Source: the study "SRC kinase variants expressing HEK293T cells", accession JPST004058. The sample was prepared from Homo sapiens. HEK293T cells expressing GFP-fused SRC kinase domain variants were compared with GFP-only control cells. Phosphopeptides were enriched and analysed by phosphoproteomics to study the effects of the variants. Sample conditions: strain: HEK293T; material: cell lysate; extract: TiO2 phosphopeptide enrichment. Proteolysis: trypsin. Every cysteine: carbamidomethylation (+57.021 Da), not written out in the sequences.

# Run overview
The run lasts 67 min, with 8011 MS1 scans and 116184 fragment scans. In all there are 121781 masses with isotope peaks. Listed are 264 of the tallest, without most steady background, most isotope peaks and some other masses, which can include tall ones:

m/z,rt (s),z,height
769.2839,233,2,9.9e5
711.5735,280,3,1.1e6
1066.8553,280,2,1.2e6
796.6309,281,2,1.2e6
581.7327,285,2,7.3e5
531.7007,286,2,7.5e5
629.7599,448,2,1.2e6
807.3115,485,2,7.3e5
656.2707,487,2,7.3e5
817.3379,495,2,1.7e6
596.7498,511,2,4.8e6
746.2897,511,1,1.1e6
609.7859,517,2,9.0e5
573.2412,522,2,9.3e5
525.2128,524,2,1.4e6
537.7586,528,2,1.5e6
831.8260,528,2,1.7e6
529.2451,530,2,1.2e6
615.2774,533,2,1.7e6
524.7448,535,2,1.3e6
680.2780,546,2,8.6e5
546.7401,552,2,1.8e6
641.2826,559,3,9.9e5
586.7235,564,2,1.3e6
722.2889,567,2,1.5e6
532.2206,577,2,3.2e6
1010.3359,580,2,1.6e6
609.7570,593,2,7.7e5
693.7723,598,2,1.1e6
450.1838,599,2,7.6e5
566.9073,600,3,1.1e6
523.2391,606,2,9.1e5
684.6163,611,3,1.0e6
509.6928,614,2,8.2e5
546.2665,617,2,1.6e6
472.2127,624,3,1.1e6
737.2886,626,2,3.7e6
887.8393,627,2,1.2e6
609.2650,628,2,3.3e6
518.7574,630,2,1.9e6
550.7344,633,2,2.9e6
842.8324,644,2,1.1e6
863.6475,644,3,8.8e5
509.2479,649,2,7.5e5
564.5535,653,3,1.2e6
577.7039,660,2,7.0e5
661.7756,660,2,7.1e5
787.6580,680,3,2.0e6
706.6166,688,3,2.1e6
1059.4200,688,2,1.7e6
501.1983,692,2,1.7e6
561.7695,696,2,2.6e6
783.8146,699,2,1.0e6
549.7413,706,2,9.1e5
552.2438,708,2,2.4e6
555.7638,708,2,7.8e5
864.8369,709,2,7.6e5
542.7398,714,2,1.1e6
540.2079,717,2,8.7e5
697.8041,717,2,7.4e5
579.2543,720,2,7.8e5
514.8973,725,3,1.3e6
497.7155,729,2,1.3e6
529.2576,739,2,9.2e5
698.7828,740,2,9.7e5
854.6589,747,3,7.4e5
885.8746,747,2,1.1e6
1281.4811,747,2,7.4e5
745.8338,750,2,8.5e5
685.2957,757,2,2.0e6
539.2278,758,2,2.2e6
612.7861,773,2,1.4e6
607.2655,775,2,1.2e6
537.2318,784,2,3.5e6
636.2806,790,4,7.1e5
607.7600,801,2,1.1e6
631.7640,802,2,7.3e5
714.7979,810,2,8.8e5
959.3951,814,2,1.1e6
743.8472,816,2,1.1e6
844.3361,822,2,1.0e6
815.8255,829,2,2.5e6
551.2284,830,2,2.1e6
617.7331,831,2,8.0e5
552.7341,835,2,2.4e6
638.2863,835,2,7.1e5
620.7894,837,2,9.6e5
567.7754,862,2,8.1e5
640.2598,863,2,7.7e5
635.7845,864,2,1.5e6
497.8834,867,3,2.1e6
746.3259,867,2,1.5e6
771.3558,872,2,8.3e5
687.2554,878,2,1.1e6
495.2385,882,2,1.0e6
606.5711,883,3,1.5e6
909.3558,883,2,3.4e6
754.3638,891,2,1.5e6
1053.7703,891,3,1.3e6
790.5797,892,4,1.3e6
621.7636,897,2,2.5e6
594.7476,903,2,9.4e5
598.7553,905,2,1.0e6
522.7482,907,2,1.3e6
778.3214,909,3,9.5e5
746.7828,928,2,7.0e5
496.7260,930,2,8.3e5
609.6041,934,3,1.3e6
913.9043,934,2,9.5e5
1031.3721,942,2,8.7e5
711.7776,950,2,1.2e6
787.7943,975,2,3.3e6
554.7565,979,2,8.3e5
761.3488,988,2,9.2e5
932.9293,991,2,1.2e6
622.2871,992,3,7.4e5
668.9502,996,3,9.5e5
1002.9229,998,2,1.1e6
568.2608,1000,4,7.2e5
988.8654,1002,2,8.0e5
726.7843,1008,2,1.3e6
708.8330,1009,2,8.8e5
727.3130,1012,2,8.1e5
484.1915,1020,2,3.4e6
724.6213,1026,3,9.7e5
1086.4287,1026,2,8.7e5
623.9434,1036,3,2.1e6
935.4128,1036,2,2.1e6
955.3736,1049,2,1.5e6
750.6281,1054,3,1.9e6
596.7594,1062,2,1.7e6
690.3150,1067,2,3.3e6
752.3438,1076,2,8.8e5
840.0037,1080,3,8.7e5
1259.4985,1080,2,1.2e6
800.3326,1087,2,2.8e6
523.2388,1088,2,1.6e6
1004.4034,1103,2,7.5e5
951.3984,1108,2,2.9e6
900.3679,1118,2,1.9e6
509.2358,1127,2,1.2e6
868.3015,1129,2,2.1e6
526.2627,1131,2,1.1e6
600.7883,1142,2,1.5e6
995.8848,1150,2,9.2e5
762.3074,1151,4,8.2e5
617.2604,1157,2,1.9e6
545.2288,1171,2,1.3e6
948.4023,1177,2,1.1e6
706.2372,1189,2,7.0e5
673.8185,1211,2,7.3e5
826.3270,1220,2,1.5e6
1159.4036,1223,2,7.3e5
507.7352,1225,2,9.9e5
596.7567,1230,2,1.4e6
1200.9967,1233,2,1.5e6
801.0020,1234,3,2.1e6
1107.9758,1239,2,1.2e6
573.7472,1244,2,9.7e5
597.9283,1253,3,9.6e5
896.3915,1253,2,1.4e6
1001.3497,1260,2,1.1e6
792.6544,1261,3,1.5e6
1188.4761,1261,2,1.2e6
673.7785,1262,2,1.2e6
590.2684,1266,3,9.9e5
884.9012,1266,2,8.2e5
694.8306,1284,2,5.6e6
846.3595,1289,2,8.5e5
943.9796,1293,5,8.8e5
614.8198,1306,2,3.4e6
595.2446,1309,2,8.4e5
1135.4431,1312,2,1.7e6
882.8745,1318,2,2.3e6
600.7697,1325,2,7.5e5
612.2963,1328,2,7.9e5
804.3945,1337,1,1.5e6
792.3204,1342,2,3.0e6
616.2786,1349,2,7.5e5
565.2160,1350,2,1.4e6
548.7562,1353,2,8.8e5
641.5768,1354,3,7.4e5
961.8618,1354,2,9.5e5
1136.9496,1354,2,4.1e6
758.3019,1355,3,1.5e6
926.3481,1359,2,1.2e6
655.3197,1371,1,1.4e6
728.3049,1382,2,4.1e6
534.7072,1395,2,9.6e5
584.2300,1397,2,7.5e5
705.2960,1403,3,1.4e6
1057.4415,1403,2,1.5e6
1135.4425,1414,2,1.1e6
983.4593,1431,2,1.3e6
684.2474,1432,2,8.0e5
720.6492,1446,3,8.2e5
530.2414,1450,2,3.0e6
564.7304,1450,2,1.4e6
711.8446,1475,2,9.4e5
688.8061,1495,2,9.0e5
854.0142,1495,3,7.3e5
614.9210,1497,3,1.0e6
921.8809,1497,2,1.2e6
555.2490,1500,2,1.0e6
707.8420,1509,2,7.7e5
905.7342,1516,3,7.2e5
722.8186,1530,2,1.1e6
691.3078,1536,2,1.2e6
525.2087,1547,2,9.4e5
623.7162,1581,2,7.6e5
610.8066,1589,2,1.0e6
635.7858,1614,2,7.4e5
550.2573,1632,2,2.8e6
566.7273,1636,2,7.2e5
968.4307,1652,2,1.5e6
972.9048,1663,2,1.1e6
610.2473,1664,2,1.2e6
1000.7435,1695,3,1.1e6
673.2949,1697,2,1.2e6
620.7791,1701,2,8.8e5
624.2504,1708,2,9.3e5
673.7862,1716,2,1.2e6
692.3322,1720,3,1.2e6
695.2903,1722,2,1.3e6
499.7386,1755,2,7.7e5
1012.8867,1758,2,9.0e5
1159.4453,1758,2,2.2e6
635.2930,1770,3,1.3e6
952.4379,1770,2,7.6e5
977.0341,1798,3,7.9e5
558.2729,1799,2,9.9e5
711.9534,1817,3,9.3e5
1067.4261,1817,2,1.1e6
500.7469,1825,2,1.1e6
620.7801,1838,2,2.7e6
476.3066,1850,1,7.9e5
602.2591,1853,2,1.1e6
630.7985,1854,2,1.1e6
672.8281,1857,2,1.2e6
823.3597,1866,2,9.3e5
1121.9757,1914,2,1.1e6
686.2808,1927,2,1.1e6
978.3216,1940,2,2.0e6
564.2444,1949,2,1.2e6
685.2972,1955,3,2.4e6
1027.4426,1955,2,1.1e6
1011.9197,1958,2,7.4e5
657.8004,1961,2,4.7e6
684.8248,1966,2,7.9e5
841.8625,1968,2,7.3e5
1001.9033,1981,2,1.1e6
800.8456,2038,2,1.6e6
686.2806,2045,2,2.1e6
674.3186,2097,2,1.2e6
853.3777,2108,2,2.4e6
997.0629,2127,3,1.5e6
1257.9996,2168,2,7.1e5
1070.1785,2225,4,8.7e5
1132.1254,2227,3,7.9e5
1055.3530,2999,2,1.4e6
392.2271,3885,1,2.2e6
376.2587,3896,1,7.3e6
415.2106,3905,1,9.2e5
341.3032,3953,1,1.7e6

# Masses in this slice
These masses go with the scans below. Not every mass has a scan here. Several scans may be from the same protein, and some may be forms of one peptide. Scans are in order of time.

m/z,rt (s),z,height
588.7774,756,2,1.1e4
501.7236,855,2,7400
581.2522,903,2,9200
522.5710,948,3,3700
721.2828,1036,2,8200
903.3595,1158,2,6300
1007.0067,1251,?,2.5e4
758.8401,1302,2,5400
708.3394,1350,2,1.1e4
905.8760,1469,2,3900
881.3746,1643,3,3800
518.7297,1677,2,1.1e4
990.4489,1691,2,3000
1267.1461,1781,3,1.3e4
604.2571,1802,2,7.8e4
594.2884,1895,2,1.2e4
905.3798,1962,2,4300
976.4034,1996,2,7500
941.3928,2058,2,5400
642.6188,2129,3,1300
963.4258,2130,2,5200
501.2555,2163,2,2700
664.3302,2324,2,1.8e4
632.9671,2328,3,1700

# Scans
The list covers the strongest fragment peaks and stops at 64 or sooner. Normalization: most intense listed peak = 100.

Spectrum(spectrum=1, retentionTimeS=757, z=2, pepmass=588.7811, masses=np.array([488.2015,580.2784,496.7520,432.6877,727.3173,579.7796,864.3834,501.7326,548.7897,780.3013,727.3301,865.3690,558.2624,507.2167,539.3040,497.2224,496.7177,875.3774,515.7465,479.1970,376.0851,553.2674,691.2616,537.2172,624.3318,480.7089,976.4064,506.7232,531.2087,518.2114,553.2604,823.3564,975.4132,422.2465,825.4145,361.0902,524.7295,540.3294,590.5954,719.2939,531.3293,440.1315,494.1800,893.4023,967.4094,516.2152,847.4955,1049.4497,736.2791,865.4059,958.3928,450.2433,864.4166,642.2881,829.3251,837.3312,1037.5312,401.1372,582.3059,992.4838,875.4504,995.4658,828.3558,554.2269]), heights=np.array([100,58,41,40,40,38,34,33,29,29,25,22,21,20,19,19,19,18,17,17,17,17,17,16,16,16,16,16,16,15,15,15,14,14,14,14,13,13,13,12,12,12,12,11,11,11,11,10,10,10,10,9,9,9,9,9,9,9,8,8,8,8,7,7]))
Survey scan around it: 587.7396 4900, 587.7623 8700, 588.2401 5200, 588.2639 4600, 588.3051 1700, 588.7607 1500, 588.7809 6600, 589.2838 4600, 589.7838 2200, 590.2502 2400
Fragment ions: 422.2465 a(4), 432.6877 y(6)++, 450.2433 b(4), 488.2015 y(7)-NH3++, 494.1800 internal-Y[Phospho]LH, 496.7177 y(7)++, 497.2224 y(7)++ isotope, 506.7232 b(8)-H2O++, 507.2167 b(8)-NH3++, 553.2604 y(8)++, 579.7796 prec-H2O++, 580.2784 prec-NH3++, 727.3173 y(5), 780.3013 b(6), 864.3834 y(6), 875.3774 b(7)-H2O, 893.4023 b(7), 975.4132 y(7)-NH3
ID: ALQHSY[Phospho]LHK, 99%

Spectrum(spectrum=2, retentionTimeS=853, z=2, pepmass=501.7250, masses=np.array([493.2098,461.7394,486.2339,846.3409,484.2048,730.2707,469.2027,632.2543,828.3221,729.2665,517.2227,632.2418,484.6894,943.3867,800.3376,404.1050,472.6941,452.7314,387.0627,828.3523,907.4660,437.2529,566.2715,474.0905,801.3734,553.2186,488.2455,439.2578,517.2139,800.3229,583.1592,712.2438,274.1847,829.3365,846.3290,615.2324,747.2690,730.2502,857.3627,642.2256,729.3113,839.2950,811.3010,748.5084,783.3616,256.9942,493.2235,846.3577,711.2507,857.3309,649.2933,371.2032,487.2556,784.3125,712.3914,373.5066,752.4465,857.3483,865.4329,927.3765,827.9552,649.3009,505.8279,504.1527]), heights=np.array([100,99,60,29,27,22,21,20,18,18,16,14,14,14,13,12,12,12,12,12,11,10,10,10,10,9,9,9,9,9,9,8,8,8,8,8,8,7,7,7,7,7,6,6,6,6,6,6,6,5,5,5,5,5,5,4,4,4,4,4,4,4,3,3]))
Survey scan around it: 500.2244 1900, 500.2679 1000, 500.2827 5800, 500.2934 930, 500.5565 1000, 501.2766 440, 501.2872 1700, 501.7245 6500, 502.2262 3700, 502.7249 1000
Fragment ions: 274.1847 y(2), 371.2032 b(3), 452.7314 prec-H3PO4++, 469.2027 b(4)-NH3, 474.0905 internal-DDY[Phospho], 486.2339 b(4), 493.2098 prec-NH3++, 517.2139 y(3), 632.2418 y(4), 711.2507 b(5)-H2O, 712.2438 b(5)-NH3, 729.2665 b(5), 730.2502 y(5)-NH3, 747.2690 y(5), 800.3376 a(6), 811.3010 b(6)-NH3, 828.3221 b(6), 846.3409 y(6)
ID: RVDDY[Phospho]VR, 99%

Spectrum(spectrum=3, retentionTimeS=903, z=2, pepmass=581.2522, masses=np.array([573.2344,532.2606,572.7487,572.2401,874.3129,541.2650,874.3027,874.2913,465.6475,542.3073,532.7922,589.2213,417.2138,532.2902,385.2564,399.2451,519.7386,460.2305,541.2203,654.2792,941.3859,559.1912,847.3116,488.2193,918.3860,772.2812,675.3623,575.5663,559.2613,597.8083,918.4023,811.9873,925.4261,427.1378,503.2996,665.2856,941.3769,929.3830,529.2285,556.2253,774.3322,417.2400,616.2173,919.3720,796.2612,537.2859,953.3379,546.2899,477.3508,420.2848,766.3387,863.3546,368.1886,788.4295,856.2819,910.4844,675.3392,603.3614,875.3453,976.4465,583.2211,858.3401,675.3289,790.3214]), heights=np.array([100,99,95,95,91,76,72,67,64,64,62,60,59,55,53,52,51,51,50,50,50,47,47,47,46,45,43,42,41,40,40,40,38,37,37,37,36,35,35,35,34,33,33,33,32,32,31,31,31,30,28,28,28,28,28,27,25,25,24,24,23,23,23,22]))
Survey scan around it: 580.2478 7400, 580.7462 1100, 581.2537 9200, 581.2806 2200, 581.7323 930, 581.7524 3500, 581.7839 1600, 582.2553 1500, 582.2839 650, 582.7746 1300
Fragment ions: 417.2400 y(3), 529.2285 y(7)-NH3++, 532.2606 prec-H3PO4++, 546.2899 y(4), 572.2401 prec-H2O++, 616.2173 b(4), 675.3289 y(5), 856.2819 b(6)-H2O, 874.3027 b(6)
ID: SRY[Phospho]EEELR, 60% / S[Phospho]RYEEELR, 35%

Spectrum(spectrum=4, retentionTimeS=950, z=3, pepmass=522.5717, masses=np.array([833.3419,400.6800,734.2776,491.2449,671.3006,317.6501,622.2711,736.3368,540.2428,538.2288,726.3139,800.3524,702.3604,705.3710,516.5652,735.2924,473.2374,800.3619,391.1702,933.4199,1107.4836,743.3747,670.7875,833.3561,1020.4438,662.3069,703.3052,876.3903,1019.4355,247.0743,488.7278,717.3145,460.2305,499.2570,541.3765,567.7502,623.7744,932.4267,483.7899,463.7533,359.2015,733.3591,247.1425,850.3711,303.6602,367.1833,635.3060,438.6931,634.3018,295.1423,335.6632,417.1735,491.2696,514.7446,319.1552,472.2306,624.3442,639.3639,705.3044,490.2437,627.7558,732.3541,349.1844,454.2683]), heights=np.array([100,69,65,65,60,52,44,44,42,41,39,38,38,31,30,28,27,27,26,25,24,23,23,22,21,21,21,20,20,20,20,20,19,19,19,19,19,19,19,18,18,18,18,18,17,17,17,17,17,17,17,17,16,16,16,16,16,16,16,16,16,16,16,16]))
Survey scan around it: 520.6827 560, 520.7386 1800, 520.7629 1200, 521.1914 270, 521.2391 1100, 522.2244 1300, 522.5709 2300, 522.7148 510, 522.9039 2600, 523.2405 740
Fragment ions: 317.6501 b(6)++, 367.1833 b(7)++, 417.1735 y(7)++, 460.2305 b(4), 473.2374 y(5)-H2O, 491.2449 y(5), 516.5652 prec-H2O+++, 538.2288 b(9)++, 622.2711 y(11)++, 634.3018 b(6), 670.7875 y(12)++, 705.3710 a(7), 726.3139 y(13)-NH3++, 733.3591 b(7), 734.2776 y(6), 833.3419 y(7), 932.4267 y(8), 1019.4355 y(9), 1020.4438 y(9) isotope
ID: PQPHSSVVY[Phospho]SEAGK, 99%

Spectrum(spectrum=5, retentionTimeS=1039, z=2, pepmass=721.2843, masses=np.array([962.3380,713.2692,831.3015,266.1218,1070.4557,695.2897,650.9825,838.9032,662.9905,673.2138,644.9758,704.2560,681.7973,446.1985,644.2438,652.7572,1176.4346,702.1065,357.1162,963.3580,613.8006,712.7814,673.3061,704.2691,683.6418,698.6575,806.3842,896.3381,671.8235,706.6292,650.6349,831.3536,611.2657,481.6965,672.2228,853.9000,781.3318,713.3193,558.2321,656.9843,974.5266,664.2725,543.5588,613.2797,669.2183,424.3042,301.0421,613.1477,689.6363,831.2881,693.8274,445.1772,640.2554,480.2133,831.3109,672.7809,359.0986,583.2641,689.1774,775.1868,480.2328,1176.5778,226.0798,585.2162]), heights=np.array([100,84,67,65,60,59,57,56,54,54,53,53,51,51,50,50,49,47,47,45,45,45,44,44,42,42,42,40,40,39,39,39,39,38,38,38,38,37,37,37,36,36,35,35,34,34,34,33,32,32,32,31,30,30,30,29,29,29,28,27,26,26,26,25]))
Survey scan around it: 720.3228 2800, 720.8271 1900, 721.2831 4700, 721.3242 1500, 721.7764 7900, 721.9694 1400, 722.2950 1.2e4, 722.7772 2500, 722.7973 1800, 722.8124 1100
Fragment ions: 266.1218 b(2), 480.2133 b(4), 583.2641 a(5), 611.2657 b(5), 644.2438 y(10)-NH3++, 652.7572 y(10)++, 712.7814 prec-NH3++, 831.3015 y(6), 962.3380 y(7), 1176.4346 y(9)
ID: HQDVMPY[Phospho]DSNR, 90%

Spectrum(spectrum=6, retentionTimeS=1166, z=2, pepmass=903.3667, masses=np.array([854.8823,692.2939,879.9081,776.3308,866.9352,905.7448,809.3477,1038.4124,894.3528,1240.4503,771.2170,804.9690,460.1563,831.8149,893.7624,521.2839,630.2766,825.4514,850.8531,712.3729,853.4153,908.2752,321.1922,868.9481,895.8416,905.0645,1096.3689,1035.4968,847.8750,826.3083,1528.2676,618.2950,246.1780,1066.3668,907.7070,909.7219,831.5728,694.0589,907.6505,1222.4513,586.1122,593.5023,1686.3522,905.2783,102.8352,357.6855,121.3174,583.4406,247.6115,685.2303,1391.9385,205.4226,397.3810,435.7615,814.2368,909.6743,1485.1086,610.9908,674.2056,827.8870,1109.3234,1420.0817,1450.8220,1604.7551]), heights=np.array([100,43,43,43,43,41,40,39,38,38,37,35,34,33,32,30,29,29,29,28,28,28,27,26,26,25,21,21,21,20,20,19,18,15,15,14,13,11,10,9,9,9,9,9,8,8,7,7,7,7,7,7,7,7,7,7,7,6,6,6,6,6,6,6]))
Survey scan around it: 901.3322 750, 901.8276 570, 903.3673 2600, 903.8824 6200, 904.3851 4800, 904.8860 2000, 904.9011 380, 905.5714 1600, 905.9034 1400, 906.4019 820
Fragment ions: 246.1780 y(2), 712.3729 y(6), 771.2170 b(5), 894.3528 prec-H2O++, 908.2752 b(6), 1035.4968 y(8)
ID: GVY[Phospho]QY[Phospho]HWQSHNVK, 90%

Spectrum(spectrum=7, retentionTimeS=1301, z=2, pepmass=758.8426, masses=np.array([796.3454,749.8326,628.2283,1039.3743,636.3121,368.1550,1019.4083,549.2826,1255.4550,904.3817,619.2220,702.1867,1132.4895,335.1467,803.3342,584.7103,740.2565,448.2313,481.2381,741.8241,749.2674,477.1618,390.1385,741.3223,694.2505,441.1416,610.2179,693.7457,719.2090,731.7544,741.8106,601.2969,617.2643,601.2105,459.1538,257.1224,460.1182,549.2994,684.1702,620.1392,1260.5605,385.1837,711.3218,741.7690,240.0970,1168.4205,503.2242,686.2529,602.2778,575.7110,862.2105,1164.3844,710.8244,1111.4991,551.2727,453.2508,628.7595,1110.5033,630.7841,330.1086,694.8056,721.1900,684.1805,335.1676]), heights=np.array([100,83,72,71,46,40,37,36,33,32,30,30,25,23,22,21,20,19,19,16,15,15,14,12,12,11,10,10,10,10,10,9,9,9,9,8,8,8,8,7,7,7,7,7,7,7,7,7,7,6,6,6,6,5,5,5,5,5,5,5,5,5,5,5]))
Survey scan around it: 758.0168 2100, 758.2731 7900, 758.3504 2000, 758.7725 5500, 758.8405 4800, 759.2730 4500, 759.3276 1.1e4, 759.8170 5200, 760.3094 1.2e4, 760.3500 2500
Fragment ions: 240.0970 b(2)-NH3, 257.1224 b(2), 368.1550 b(3)-NH3, 385.1837 b(3), 390.1385 y(2), 481.2381 b(4)-NH3, 503.2242 y(3), 617.2643 y(4), 630.7841 y(10)++, 694.8056 y(11)++, 749.8326 prec-H2O++, 803.3342 y(6), 904.3817 y(7), 1019.4083 y(8), 1110.5033 b(10)-NH3, 1111.4991 b(10)-NH3 isotope, 1132.4895 y(9), 1260.5605 y(10)
ID: QQQIDTGENLY[Phospho]K, 99%

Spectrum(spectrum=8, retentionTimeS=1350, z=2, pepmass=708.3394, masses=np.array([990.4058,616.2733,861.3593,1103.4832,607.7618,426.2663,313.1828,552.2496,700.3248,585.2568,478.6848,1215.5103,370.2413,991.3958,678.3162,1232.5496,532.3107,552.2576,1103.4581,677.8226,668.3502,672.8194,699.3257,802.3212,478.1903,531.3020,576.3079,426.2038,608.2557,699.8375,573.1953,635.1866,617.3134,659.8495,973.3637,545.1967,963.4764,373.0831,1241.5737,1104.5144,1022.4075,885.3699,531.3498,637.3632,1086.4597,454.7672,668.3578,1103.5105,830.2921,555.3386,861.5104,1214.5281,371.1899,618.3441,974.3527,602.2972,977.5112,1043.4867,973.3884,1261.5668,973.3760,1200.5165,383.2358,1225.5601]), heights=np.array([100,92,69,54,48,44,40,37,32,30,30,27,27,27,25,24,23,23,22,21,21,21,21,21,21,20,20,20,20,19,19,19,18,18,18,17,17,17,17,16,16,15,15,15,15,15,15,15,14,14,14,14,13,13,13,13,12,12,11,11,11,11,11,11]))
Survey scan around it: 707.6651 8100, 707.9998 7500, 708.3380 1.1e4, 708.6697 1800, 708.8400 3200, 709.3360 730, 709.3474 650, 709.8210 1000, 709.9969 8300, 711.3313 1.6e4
Fragment ions: 313.1828 b(3), 371.1899 internal-QLE, 426.2663 b(4), 531.3020 y(4), 552.2496 y(8)++, 573.1953 internal-LEY[Phospho]S, 607.7618 y(9)-NH3++, 616.2733 y(9)++, 618.3441 y(5), 672.8194 y(10)++, 699.3257 prec-H2O++, 699.8375 prec-NH3++, 861.3593 y(6), 885.3699 b(7), 973.3760 y(7)-NH3, 990.4058 y(7), 1086.4597 y(8)-NH3, 1103.4832 y(8), 1214.5281 y(9)-NH3, 1241.5737 b(10)
ID: AIQLEY[Phospho]SEARR, 99%

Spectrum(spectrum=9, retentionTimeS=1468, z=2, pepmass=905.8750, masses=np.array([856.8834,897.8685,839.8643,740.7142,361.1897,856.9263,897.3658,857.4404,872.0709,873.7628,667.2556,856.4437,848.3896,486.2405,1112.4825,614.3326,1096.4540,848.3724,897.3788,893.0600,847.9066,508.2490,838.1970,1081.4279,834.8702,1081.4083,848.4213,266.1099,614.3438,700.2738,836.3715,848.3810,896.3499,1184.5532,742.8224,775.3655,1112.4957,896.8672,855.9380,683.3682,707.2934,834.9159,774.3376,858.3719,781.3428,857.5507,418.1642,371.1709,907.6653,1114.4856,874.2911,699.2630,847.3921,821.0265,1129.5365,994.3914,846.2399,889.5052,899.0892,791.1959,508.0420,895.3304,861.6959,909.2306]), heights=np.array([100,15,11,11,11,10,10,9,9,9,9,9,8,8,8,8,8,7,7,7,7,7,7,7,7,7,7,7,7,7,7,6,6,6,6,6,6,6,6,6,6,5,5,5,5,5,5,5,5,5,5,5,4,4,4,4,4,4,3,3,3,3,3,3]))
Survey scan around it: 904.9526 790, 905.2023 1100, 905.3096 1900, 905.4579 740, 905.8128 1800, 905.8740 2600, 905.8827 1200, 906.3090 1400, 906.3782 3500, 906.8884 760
Fragment ions: 361.1897 y(3), 614.3326 y(5), 683.3682 y(6)-H3PO4, 699.2630 b(6), 707.2934 y(11)++, 742.8224 y(12)++, 781.3428 y(6), 856.8834 prec-H3PO4++, 896.8672 prec-H2O++, 897.3658 prec-NH3++, 897.8685 prec-NH3++ isotope, 994.3914 y(8)-NH3, 1112.4825 y(9), 1129.5365 y(10)-H3PO4
ID: [Gln->pyro-Glu]-QNTAWDTETS[Phospho]PRGER, 98%

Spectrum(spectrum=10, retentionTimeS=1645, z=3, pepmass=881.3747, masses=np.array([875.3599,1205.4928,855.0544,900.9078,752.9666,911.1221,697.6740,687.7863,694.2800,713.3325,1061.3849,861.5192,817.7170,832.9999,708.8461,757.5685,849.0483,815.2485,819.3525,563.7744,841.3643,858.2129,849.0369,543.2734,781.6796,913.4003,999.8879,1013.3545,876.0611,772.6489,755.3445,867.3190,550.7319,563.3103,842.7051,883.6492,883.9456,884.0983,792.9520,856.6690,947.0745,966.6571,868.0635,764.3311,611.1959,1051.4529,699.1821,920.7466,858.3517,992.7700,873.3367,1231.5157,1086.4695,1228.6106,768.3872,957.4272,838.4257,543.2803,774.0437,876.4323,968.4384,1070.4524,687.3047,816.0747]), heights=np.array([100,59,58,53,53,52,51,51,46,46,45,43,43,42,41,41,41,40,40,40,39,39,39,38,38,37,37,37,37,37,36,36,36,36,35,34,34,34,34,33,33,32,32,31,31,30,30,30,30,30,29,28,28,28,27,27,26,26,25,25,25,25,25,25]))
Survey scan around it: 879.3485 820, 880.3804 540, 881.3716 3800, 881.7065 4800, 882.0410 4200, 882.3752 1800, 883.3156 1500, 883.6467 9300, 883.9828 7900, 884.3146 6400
Fragment ions: 563.3103 y(5), 563.7744 y(10)++, 764.3311 y(14)-NH3++, 841.3643 y(15)++, 875.3599 prec-H2O+++, 913.4003 y(8)-NH3
ID: RTSY[Phospho]EPFHPGPS[Phospho]PVDHDSLESK, 35%

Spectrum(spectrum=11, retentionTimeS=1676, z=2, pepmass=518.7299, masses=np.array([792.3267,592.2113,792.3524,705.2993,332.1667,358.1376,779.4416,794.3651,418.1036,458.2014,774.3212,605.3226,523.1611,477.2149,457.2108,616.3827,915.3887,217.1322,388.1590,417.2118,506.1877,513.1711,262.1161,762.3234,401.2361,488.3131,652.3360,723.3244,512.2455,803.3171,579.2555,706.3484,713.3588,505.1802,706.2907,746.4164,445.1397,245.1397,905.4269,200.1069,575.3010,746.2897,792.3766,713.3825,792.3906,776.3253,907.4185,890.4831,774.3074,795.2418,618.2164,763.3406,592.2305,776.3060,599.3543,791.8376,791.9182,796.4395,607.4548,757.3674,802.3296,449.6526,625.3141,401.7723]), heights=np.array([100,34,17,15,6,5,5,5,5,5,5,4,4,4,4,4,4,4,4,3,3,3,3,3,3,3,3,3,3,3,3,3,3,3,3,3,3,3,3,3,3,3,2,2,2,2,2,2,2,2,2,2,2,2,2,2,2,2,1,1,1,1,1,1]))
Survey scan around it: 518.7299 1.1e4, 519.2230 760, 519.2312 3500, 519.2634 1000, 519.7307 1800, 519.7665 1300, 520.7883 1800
Fragment ions: 332.1667 b(3), 388.1590 y(6)-NH3++, 418.1036 internal-SY[Phospho]S, 505.1802 y(3), 592.2113 y(4), 705.2993 y(5), 774.3212 y(6)-H2O, 792.3267 y(6), 905.4269 y(7)
ID: MISLSY[Phospho]SR, 99%

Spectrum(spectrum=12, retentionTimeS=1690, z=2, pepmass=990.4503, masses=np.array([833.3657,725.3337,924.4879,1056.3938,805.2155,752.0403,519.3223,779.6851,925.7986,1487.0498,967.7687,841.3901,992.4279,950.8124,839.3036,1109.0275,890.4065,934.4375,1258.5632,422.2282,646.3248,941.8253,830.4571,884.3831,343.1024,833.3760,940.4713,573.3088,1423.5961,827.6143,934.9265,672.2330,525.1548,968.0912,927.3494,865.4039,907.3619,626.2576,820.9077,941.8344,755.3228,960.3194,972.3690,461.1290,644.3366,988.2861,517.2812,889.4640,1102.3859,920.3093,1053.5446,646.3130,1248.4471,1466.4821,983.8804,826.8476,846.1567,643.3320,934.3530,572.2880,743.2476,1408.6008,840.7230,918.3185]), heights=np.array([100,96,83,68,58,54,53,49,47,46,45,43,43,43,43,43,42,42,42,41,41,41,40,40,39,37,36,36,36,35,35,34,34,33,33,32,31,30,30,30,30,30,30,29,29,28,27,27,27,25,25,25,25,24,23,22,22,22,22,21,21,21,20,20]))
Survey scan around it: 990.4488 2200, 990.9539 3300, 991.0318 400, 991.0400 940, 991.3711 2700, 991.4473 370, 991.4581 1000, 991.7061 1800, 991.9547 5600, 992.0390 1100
Fragment ions: 572.2880 y(6), 833.3657 y(16)++, 839.3036 b(7)-NH3, 924.4879 y(10), 927.3494 b(8), 1053.5446 y(11), 1056.3938 b(9), 1408.6008 b(13)
ID: NVTPNSY[Phospho]AEPLAAPGGGER, 55%

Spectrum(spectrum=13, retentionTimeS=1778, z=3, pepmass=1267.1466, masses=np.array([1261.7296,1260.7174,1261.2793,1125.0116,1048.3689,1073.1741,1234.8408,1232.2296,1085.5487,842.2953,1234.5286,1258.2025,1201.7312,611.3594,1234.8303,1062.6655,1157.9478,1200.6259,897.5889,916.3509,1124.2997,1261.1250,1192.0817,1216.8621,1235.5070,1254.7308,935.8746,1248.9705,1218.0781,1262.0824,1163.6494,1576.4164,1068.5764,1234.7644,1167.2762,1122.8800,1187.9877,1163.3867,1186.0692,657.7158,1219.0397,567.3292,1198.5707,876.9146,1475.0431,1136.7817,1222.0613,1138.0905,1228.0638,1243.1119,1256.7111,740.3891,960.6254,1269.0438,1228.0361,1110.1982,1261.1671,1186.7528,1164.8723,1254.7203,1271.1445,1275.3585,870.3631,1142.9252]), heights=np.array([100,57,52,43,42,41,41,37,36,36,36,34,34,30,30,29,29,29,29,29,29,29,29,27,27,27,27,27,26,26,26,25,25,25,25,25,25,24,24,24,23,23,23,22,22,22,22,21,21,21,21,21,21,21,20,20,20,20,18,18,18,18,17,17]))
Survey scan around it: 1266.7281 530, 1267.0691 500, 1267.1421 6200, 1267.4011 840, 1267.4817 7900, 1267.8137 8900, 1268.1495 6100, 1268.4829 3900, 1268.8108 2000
Fragment ions: 611.3594 b(5), 740.3891 b(6), 1164.8723 y(18)++, 1198.5707 b(10), 1261.1250 prec-H2O+++
ID: LLQQQEEEEACLEEEEEEEDS[Phospho]DEEDQRS[Phospho]GK, 60%

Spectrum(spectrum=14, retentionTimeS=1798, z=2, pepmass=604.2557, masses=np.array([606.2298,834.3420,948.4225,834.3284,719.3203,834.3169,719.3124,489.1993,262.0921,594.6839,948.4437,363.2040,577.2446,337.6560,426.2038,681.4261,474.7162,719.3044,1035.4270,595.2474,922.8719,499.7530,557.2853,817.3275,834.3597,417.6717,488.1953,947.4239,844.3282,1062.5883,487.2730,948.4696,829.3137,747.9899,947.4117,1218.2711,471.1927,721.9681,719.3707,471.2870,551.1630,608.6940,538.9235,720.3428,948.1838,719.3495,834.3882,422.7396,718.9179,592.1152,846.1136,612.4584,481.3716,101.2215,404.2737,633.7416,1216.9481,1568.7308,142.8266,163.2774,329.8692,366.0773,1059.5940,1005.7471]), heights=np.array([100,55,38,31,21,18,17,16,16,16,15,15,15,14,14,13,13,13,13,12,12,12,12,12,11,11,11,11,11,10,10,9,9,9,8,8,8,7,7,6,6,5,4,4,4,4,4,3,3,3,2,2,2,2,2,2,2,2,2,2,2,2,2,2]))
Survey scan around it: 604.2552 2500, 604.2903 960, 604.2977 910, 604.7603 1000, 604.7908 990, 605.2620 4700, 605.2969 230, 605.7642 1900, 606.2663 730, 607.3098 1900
Fragment ions: 363.2040 y(3), 417.6717 y(6)++, 471.1927 b(4)-H2O, 489.1993 b(4), 595.2474 prec-H2O++, 606.2298 y(4), 719.3124 y(5), 817.3275 y(6)-NH3, 834.3420 y(6), 947.4239 y(7)
ID: EMIDIY[Phospho]STR, 99%

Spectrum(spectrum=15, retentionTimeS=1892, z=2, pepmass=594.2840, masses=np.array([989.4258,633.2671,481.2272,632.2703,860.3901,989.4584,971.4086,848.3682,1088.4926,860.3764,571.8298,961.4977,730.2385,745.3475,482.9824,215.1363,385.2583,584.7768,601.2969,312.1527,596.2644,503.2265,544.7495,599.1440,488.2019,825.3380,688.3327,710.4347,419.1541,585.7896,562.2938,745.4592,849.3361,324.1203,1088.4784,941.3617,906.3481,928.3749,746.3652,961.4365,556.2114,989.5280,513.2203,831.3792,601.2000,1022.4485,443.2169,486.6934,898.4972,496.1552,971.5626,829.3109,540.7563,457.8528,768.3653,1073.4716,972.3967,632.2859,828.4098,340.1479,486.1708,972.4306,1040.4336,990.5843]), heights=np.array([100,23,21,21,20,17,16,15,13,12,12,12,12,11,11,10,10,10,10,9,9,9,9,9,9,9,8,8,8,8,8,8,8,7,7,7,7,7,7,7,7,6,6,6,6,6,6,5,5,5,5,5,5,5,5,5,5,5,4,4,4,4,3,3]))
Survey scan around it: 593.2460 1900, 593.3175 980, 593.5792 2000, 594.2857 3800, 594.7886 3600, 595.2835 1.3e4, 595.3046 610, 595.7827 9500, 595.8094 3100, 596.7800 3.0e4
Fragment ions: 443.2169 b(4), 503.2265 y(3), 544.7495 y(8)++, 632.2703 y(4), 745.3475 y(5), 860.3764 y(6), 928.3749 b(7), 971.4086 y(7)-H2O, 972.3967 y(7)-NH3, 989.4258 y(7), 1088.4926 y(8)
ID: VVEDIEY[Phospho]LK, 99%

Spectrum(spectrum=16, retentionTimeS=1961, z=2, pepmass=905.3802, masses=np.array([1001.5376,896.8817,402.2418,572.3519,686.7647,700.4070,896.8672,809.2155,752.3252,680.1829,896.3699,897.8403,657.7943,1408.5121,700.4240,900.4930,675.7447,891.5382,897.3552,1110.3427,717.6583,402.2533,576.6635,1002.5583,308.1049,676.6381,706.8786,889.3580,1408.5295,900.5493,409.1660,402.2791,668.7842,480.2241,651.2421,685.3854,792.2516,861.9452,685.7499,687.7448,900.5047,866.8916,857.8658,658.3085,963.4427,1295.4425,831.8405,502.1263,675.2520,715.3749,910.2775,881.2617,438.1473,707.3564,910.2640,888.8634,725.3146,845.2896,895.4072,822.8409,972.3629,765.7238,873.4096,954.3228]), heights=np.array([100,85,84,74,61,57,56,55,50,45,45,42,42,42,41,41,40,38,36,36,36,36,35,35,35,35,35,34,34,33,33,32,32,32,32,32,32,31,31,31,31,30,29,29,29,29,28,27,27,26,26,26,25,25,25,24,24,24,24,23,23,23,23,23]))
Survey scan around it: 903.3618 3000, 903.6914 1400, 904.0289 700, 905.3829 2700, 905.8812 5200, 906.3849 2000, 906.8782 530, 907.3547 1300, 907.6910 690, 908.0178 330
Fragment ions: 308.1049 b(2), 402.2418 y(3), 572.3519 y(5), 680.1829 b(4), 700.4070 y(6), 809.2155 b(5), 822.8409 y(13)-H2O++, 831.8405 y(13)++, 896.3699 prec-H2O++, 896.8672 prec-NH3++, 900.4930 y(8), 910.2640 b(6), 1001.5376 y(9), 1110.3427 b(8), 1295.4425 b(10), 1408.5121 b(11)
ID: FCEY[Phospho]ETAEQGLLNR, 99%

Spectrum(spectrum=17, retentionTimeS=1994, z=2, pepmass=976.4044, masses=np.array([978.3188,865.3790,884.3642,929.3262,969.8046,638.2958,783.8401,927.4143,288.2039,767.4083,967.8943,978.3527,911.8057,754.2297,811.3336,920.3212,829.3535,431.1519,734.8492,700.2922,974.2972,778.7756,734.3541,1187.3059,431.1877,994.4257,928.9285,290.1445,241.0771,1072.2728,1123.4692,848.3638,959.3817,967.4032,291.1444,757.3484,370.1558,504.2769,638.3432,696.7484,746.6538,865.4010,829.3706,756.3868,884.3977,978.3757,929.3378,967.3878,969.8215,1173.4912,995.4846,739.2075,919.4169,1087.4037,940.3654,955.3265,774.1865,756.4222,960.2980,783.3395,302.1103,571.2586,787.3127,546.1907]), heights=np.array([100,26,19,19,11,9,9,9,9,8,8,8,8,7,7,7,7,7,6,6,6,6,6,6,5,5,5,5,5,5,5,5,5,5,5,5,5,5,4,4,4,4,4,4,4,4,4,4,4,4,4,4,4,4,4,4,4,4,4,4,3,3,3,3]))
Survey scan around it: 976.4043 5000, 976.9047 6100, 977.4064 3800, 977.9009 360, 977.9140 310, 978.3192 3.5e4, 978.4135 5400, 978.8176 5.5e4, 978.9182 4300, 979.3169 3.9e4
Fragment ions: 241.0771 b(2)-H2O, 288.2039 y(2), 504.2769 y(4), 700.2922 internal-PTGWEE, 767.4083 y(7)-H3PO4, 811.3336 b(7)-H2O, 848.3638 y(7)-NH3, 865.3790 y(7), 927.4143 prec-H3PO4++, 940.3654 b(8)-H2O, 967.4032 prec-H2O++, 967.8943 prec-NH3++, 994.4257 y(8), 1087.4037 b(9), 1123.4692 y(9)
ID: EEEPTGWEEPS[Phospho]PESIR, 80% / EEEPTGWEEPSPES[Phospho]IR, 5%

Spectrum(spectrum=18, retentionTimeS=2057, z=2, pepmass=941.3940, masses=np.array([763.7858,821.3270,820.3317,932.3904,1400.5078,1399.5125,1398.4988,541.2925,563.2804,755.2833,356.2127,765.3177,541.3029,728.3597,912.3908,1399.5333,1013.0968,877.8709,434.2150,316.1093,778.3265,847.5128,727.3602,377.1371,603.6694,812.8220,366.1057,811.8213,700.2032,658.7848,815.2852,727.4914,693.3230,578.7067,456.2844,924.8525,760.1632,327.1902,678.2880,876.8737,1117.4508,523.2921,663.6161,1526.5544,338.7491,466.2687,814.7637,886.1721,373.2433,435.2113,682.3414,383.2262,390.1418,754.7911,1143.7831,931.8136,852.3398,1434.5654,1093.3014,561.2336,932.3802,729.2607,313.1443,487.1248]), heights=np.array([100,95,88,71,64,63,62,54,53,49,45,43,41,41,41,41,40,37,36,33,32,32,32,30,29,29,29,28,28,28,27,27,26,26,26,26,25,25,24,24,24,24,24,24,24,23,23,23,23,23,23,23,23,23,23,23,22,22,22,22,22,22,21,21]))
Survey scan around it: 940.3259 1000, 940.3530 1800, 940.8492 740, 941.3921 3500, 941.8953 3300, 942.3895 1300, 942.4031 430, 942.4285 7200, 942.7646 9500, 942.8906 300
Fragment ions: 356.2127 b(3), 434.2150 y(3), 466.2687 b(4)-H2O, 487.1248 internal-GGEY[Phospho], 523.2921 b(5)-H2O, 541.3029 b(5), 678.2880 y(5), 727.3602 b(7), 754.7911 y(12)-H2O++, 755.2833 y(12)-NH3++, 763.7858 y(12)++, 765.3177 y(6), 811.8213 y(13)-NH3++, 820.3317 y(13)++, 876.8737 y(14)++, 912.3908 y(7), 932.3802 prec-H2O++, 1117.4508 b(9), 1398.4988 y(11), 1399.5125 y(11) isotope, 1400.5078 y(11) 2nd isotope, 1526.5544 y(12)
ID: ELIQGGEY[Phospho]FSDEQMR, 99%

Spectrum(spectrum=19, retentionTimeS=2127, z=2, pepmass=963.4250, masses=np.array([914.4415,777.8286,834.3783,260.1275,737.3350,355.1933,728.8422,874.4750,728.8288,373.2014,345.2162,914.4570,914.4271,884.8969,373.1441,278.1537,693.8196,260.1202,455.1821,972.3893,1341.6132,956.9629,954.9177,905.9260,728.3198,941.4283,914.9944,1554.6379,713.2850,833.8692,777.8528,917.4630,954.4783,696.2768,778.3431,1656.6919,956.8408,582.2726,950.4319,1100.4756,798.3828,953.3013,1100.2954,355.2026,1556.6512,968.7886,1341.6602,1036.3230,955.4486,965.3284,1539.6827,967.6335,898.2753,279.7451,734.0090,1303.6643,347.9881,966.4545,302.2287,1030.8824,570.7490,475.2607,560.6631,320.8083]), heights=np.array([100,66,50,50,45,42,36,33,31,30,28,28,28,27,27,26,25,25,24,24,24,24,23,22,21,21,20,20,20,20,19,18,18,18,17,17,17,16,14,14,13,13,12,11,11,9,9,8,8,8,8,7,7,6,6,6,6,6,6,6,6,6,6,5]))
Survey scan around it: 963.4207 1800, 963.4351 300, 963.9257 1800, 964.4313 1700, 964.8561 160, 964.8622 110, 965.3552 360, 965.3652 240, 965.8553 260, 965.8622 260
Fragment ions: 260.1275 b(3), 345.2162 a(4), 355.1933 b(4)-H2O, 373.2014 b(4), 582.2726 internal-PY[Phospho]IK, 713.2850 b(6), 833.8692 y(12)++, 914.4415 prec-H3PO4++, 954.4783 b(8), 954.9177 prec-NH3++, 972.3893 y(7), 1100.4756 y(8)
ID: SATLPY[Phospho]IKQEEFS[Phospho]PR, 90%

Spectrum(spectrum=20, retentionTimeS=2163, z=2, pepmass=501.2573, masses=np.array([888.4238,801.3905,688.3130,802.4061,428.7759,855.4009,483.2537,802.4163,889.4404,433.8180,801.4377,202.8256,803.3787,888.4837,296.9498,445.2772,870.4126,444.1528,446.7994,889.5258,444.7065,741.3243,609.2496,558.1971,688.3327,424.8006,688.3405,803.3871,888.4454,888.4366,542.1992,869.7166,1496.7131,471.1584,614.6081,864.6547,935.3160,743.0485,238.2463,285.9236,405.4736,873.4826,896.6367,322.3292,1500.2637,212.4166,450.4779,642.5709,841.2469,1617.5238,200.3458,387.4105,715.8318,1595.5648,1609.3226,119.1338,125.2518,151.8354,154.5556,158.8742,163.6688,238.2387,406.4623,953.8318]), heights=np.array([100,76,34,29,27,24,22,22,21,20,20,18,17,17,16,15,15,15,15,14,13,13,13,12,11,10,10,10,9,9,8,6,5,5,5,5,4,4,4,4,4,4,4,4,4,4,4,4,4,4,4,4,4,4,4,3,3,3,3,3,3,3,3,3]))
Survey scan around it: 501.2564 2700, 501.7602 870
Fragment ions: 444.1528 internal-SIY[Phospho], 445.2772 y(4), 542.1992 internal-IY[Phospho]NA, 558.1971 internal-SIY[Phospho]N, 688.3130 y(5), 801.3905 y(6), 855.4009 b(7), 870.4126 y(7)-H2O, 888.4238 y(7)
ID: LSIY[Phospho]NALK, 65%

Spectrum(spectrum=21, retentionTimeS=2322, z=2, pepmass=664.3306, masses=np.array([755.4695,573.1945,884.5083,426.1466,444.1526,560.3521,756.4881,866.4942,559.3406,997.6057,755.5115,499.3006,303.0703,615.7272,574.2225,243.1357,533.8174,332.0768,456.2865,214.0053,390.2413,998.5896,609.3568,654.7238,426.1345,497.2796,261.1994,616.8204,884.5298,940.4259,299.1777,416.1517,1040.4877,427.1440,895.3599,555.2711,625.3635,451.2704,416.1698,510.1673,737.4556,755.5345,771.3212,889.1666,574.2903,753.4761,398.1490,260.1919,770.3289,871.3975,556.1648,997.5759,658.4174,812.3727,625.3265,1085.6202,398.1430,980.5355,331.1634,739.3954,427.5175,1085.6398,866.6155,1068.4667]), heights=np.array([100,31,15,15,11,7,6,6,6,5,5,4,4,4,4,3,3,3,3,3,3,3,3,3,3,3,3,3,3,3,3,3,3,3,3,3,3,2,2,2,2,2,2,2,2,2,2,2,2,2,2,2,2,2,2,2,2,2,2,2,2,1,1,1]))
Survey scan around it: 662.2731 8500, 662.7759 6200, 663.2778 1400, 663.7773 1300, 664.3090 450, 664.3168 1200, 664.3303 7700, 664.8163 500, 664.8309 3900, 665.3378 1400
Fragment ions: 243.1357 internal-LE, 260.1919 y(2), 303.0703 a(2), 416.1517 a(3), 426.1466 b(3)-H2O, 444.1526 b(3), 499.3006 y(9)++, 533.8174 y(10)-H2O++, 559.3406 y(5), 573.1945 b(4), 609.3568 internal-PVAVEL, 658.4174 y(6), 737.4556 y(7)-H2O, 755.4695 y(7), 866.4942 y(8)-H2O, 884.5083 y(8), 997.6057 y(9), 1068.4667 b(9)
ID: Y[Phospho]SLEPVAVELK, 99%

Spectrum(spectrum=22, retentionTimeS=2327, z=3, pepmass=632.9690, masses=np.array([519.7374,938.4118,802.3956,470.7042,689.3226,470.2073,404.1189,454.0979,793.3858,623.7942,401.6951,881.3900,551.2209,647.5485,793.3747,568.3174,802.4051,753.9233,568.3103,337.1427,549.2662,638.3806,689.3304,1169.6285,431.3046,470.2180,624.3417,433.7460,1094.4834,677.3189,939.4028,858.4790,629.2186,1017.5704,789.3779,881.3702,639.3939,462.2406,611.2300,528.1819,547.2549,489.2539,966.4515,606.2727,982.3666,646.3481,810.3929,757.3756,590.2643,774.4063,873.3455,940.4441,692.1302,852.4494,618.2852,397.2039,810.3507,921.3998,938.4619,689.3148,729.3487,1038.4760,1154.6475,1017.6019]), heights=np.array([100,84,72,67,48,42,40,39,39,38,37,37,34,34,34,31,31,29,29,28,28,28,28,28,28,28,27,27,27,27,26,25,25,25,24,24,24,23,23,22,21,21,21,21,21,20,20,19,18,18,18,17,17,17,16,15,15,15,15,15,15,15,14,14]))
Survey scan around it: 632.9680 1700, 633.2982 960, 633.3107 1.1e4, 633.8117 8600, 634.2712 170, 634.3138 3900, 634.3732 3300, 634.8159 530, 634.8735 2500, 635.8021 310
Fragment ions: 590.2643 y(4), 689.3148 b(6), 774.4063 a(7), 793.3858 y(15)-H2O++, 802.3956 b(7), 810.3507 y(6), 881.3900 y(7), 938.4118 y(8)
ID: YEPVAEIGVGAYGTVY[Phospho]K as its M+1 isotope, 75% / YEPVAEIGVGAY[Phospho]GTVYK as its M+1 isotope, 10%

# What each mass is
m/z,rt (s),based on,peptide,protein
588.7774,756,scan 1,ALQHSY[Phospho]LHK,CDK4
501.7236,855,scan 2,RVDDY[Phospho]VR,IQCB1
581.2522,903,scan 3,SRY[Phospho]EEELR (site uncertain),NCOR1
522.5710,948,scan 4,PQPHSSVVY[Phospho]SEAGK,NCOR1
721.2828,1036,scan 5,HQDVMPY[Phospho]DSNR,PTPN23
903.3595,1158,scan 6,GVY[Phospho]QY[Phospho]HWQSHNVK,MYO1E
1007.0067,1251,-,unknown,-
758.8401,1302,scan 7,QQQIDTGENLY[Phospho]K,ZNF267
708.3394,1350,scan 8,AIQLEY[Phospho]SEARR,PSMD3
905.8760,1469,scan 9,[Gln->pyro-Glu]-QNTAWDTETS[Phospho]PRGER,TNRC6A
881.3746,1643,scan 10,RTSY[Phospho]EPFHPGPS[Phospho]PVDHDSLESK (only a guess),"NCOR1, if the peptide is right"
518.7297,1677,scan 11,MISLSY[Phospho]SR,PSMD3
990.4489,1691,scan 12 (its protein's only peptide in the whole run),NVTPNSY[Phospho]AEPLAAPGGGER (uncertain),"HOXC10, if the peptide is right (rests on one peptide)"
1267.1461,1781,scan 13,LLQQQEEEEACLEEEEEEEDS[Phospho]DEEDQRS[Phospho]GK (uncertain),"CCDC97, if the peptide is right"
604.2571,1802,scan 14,EMIDIY[Phospho]STR,PSMD3
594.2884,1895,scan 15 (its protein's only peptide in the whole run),VVEDIEY[Phospho]LK,NDUFA10 (rests on one peptide)
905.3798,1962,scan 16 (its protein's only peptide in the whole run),FCEY[Phospho]ETAEQGLLNR,ZFY (or a close relative) (rests on one peptide)
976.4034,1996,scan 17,EEEPTGWEEPS[Phospho]PESIR (site uncertain),TNRC6A
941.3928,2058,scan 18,ELIQGGEY[Phospho]FSDEQMR,CCDC97
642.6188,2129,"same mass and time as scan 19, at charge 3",SATLPY[Phospho]IKQEEFS[Phospho]PR,NCOR1
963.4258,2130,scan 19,SATLPY[Phospho]IKQEEFS[Phospho]PR,NCOR1
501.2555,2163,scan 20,LSIY[Phospho]NALK (uncertain),"PLEC, if the peptide is right"
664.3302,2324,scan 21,Y[Phospho]SLEPVAVELK,PGK1
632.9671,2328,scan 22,YEPVAEIGVGAYGTVY[Phospho]K as its M+1 isotope (site uncertain),CDK4

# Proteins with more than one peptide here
- Scans 1 and 22: 2 peptides of Cyclin-dependent kinase 4 (CDK4, P11802). These scans cover residues 6-22 and 289-297 of its 303 residues.
- Scans 3, 4 and 19: 3 peptides of Nuclear receptor corepressor 1 (NCOR1, O75376). These scans cover residues 1099-1113, 1892-1905 and 1913-1920 of its 2440 residues. Scan 10 may belong here too.
- Scans 8, 11 and 14: 3 peptides of 26S proteasome non-ATPase regulatory subunit 3 (PSMD3, O43242). These scans cover residues 297-307, 409-416 and 462-470 of its 534 residues.
- Scans 9 and 17: 2 peptides of Trinucleotide repeat-containing gene 6A protein (TNRC6A, Q8NDV7). These scans cover residues 730-744 and 981-996 of its 1962 residues.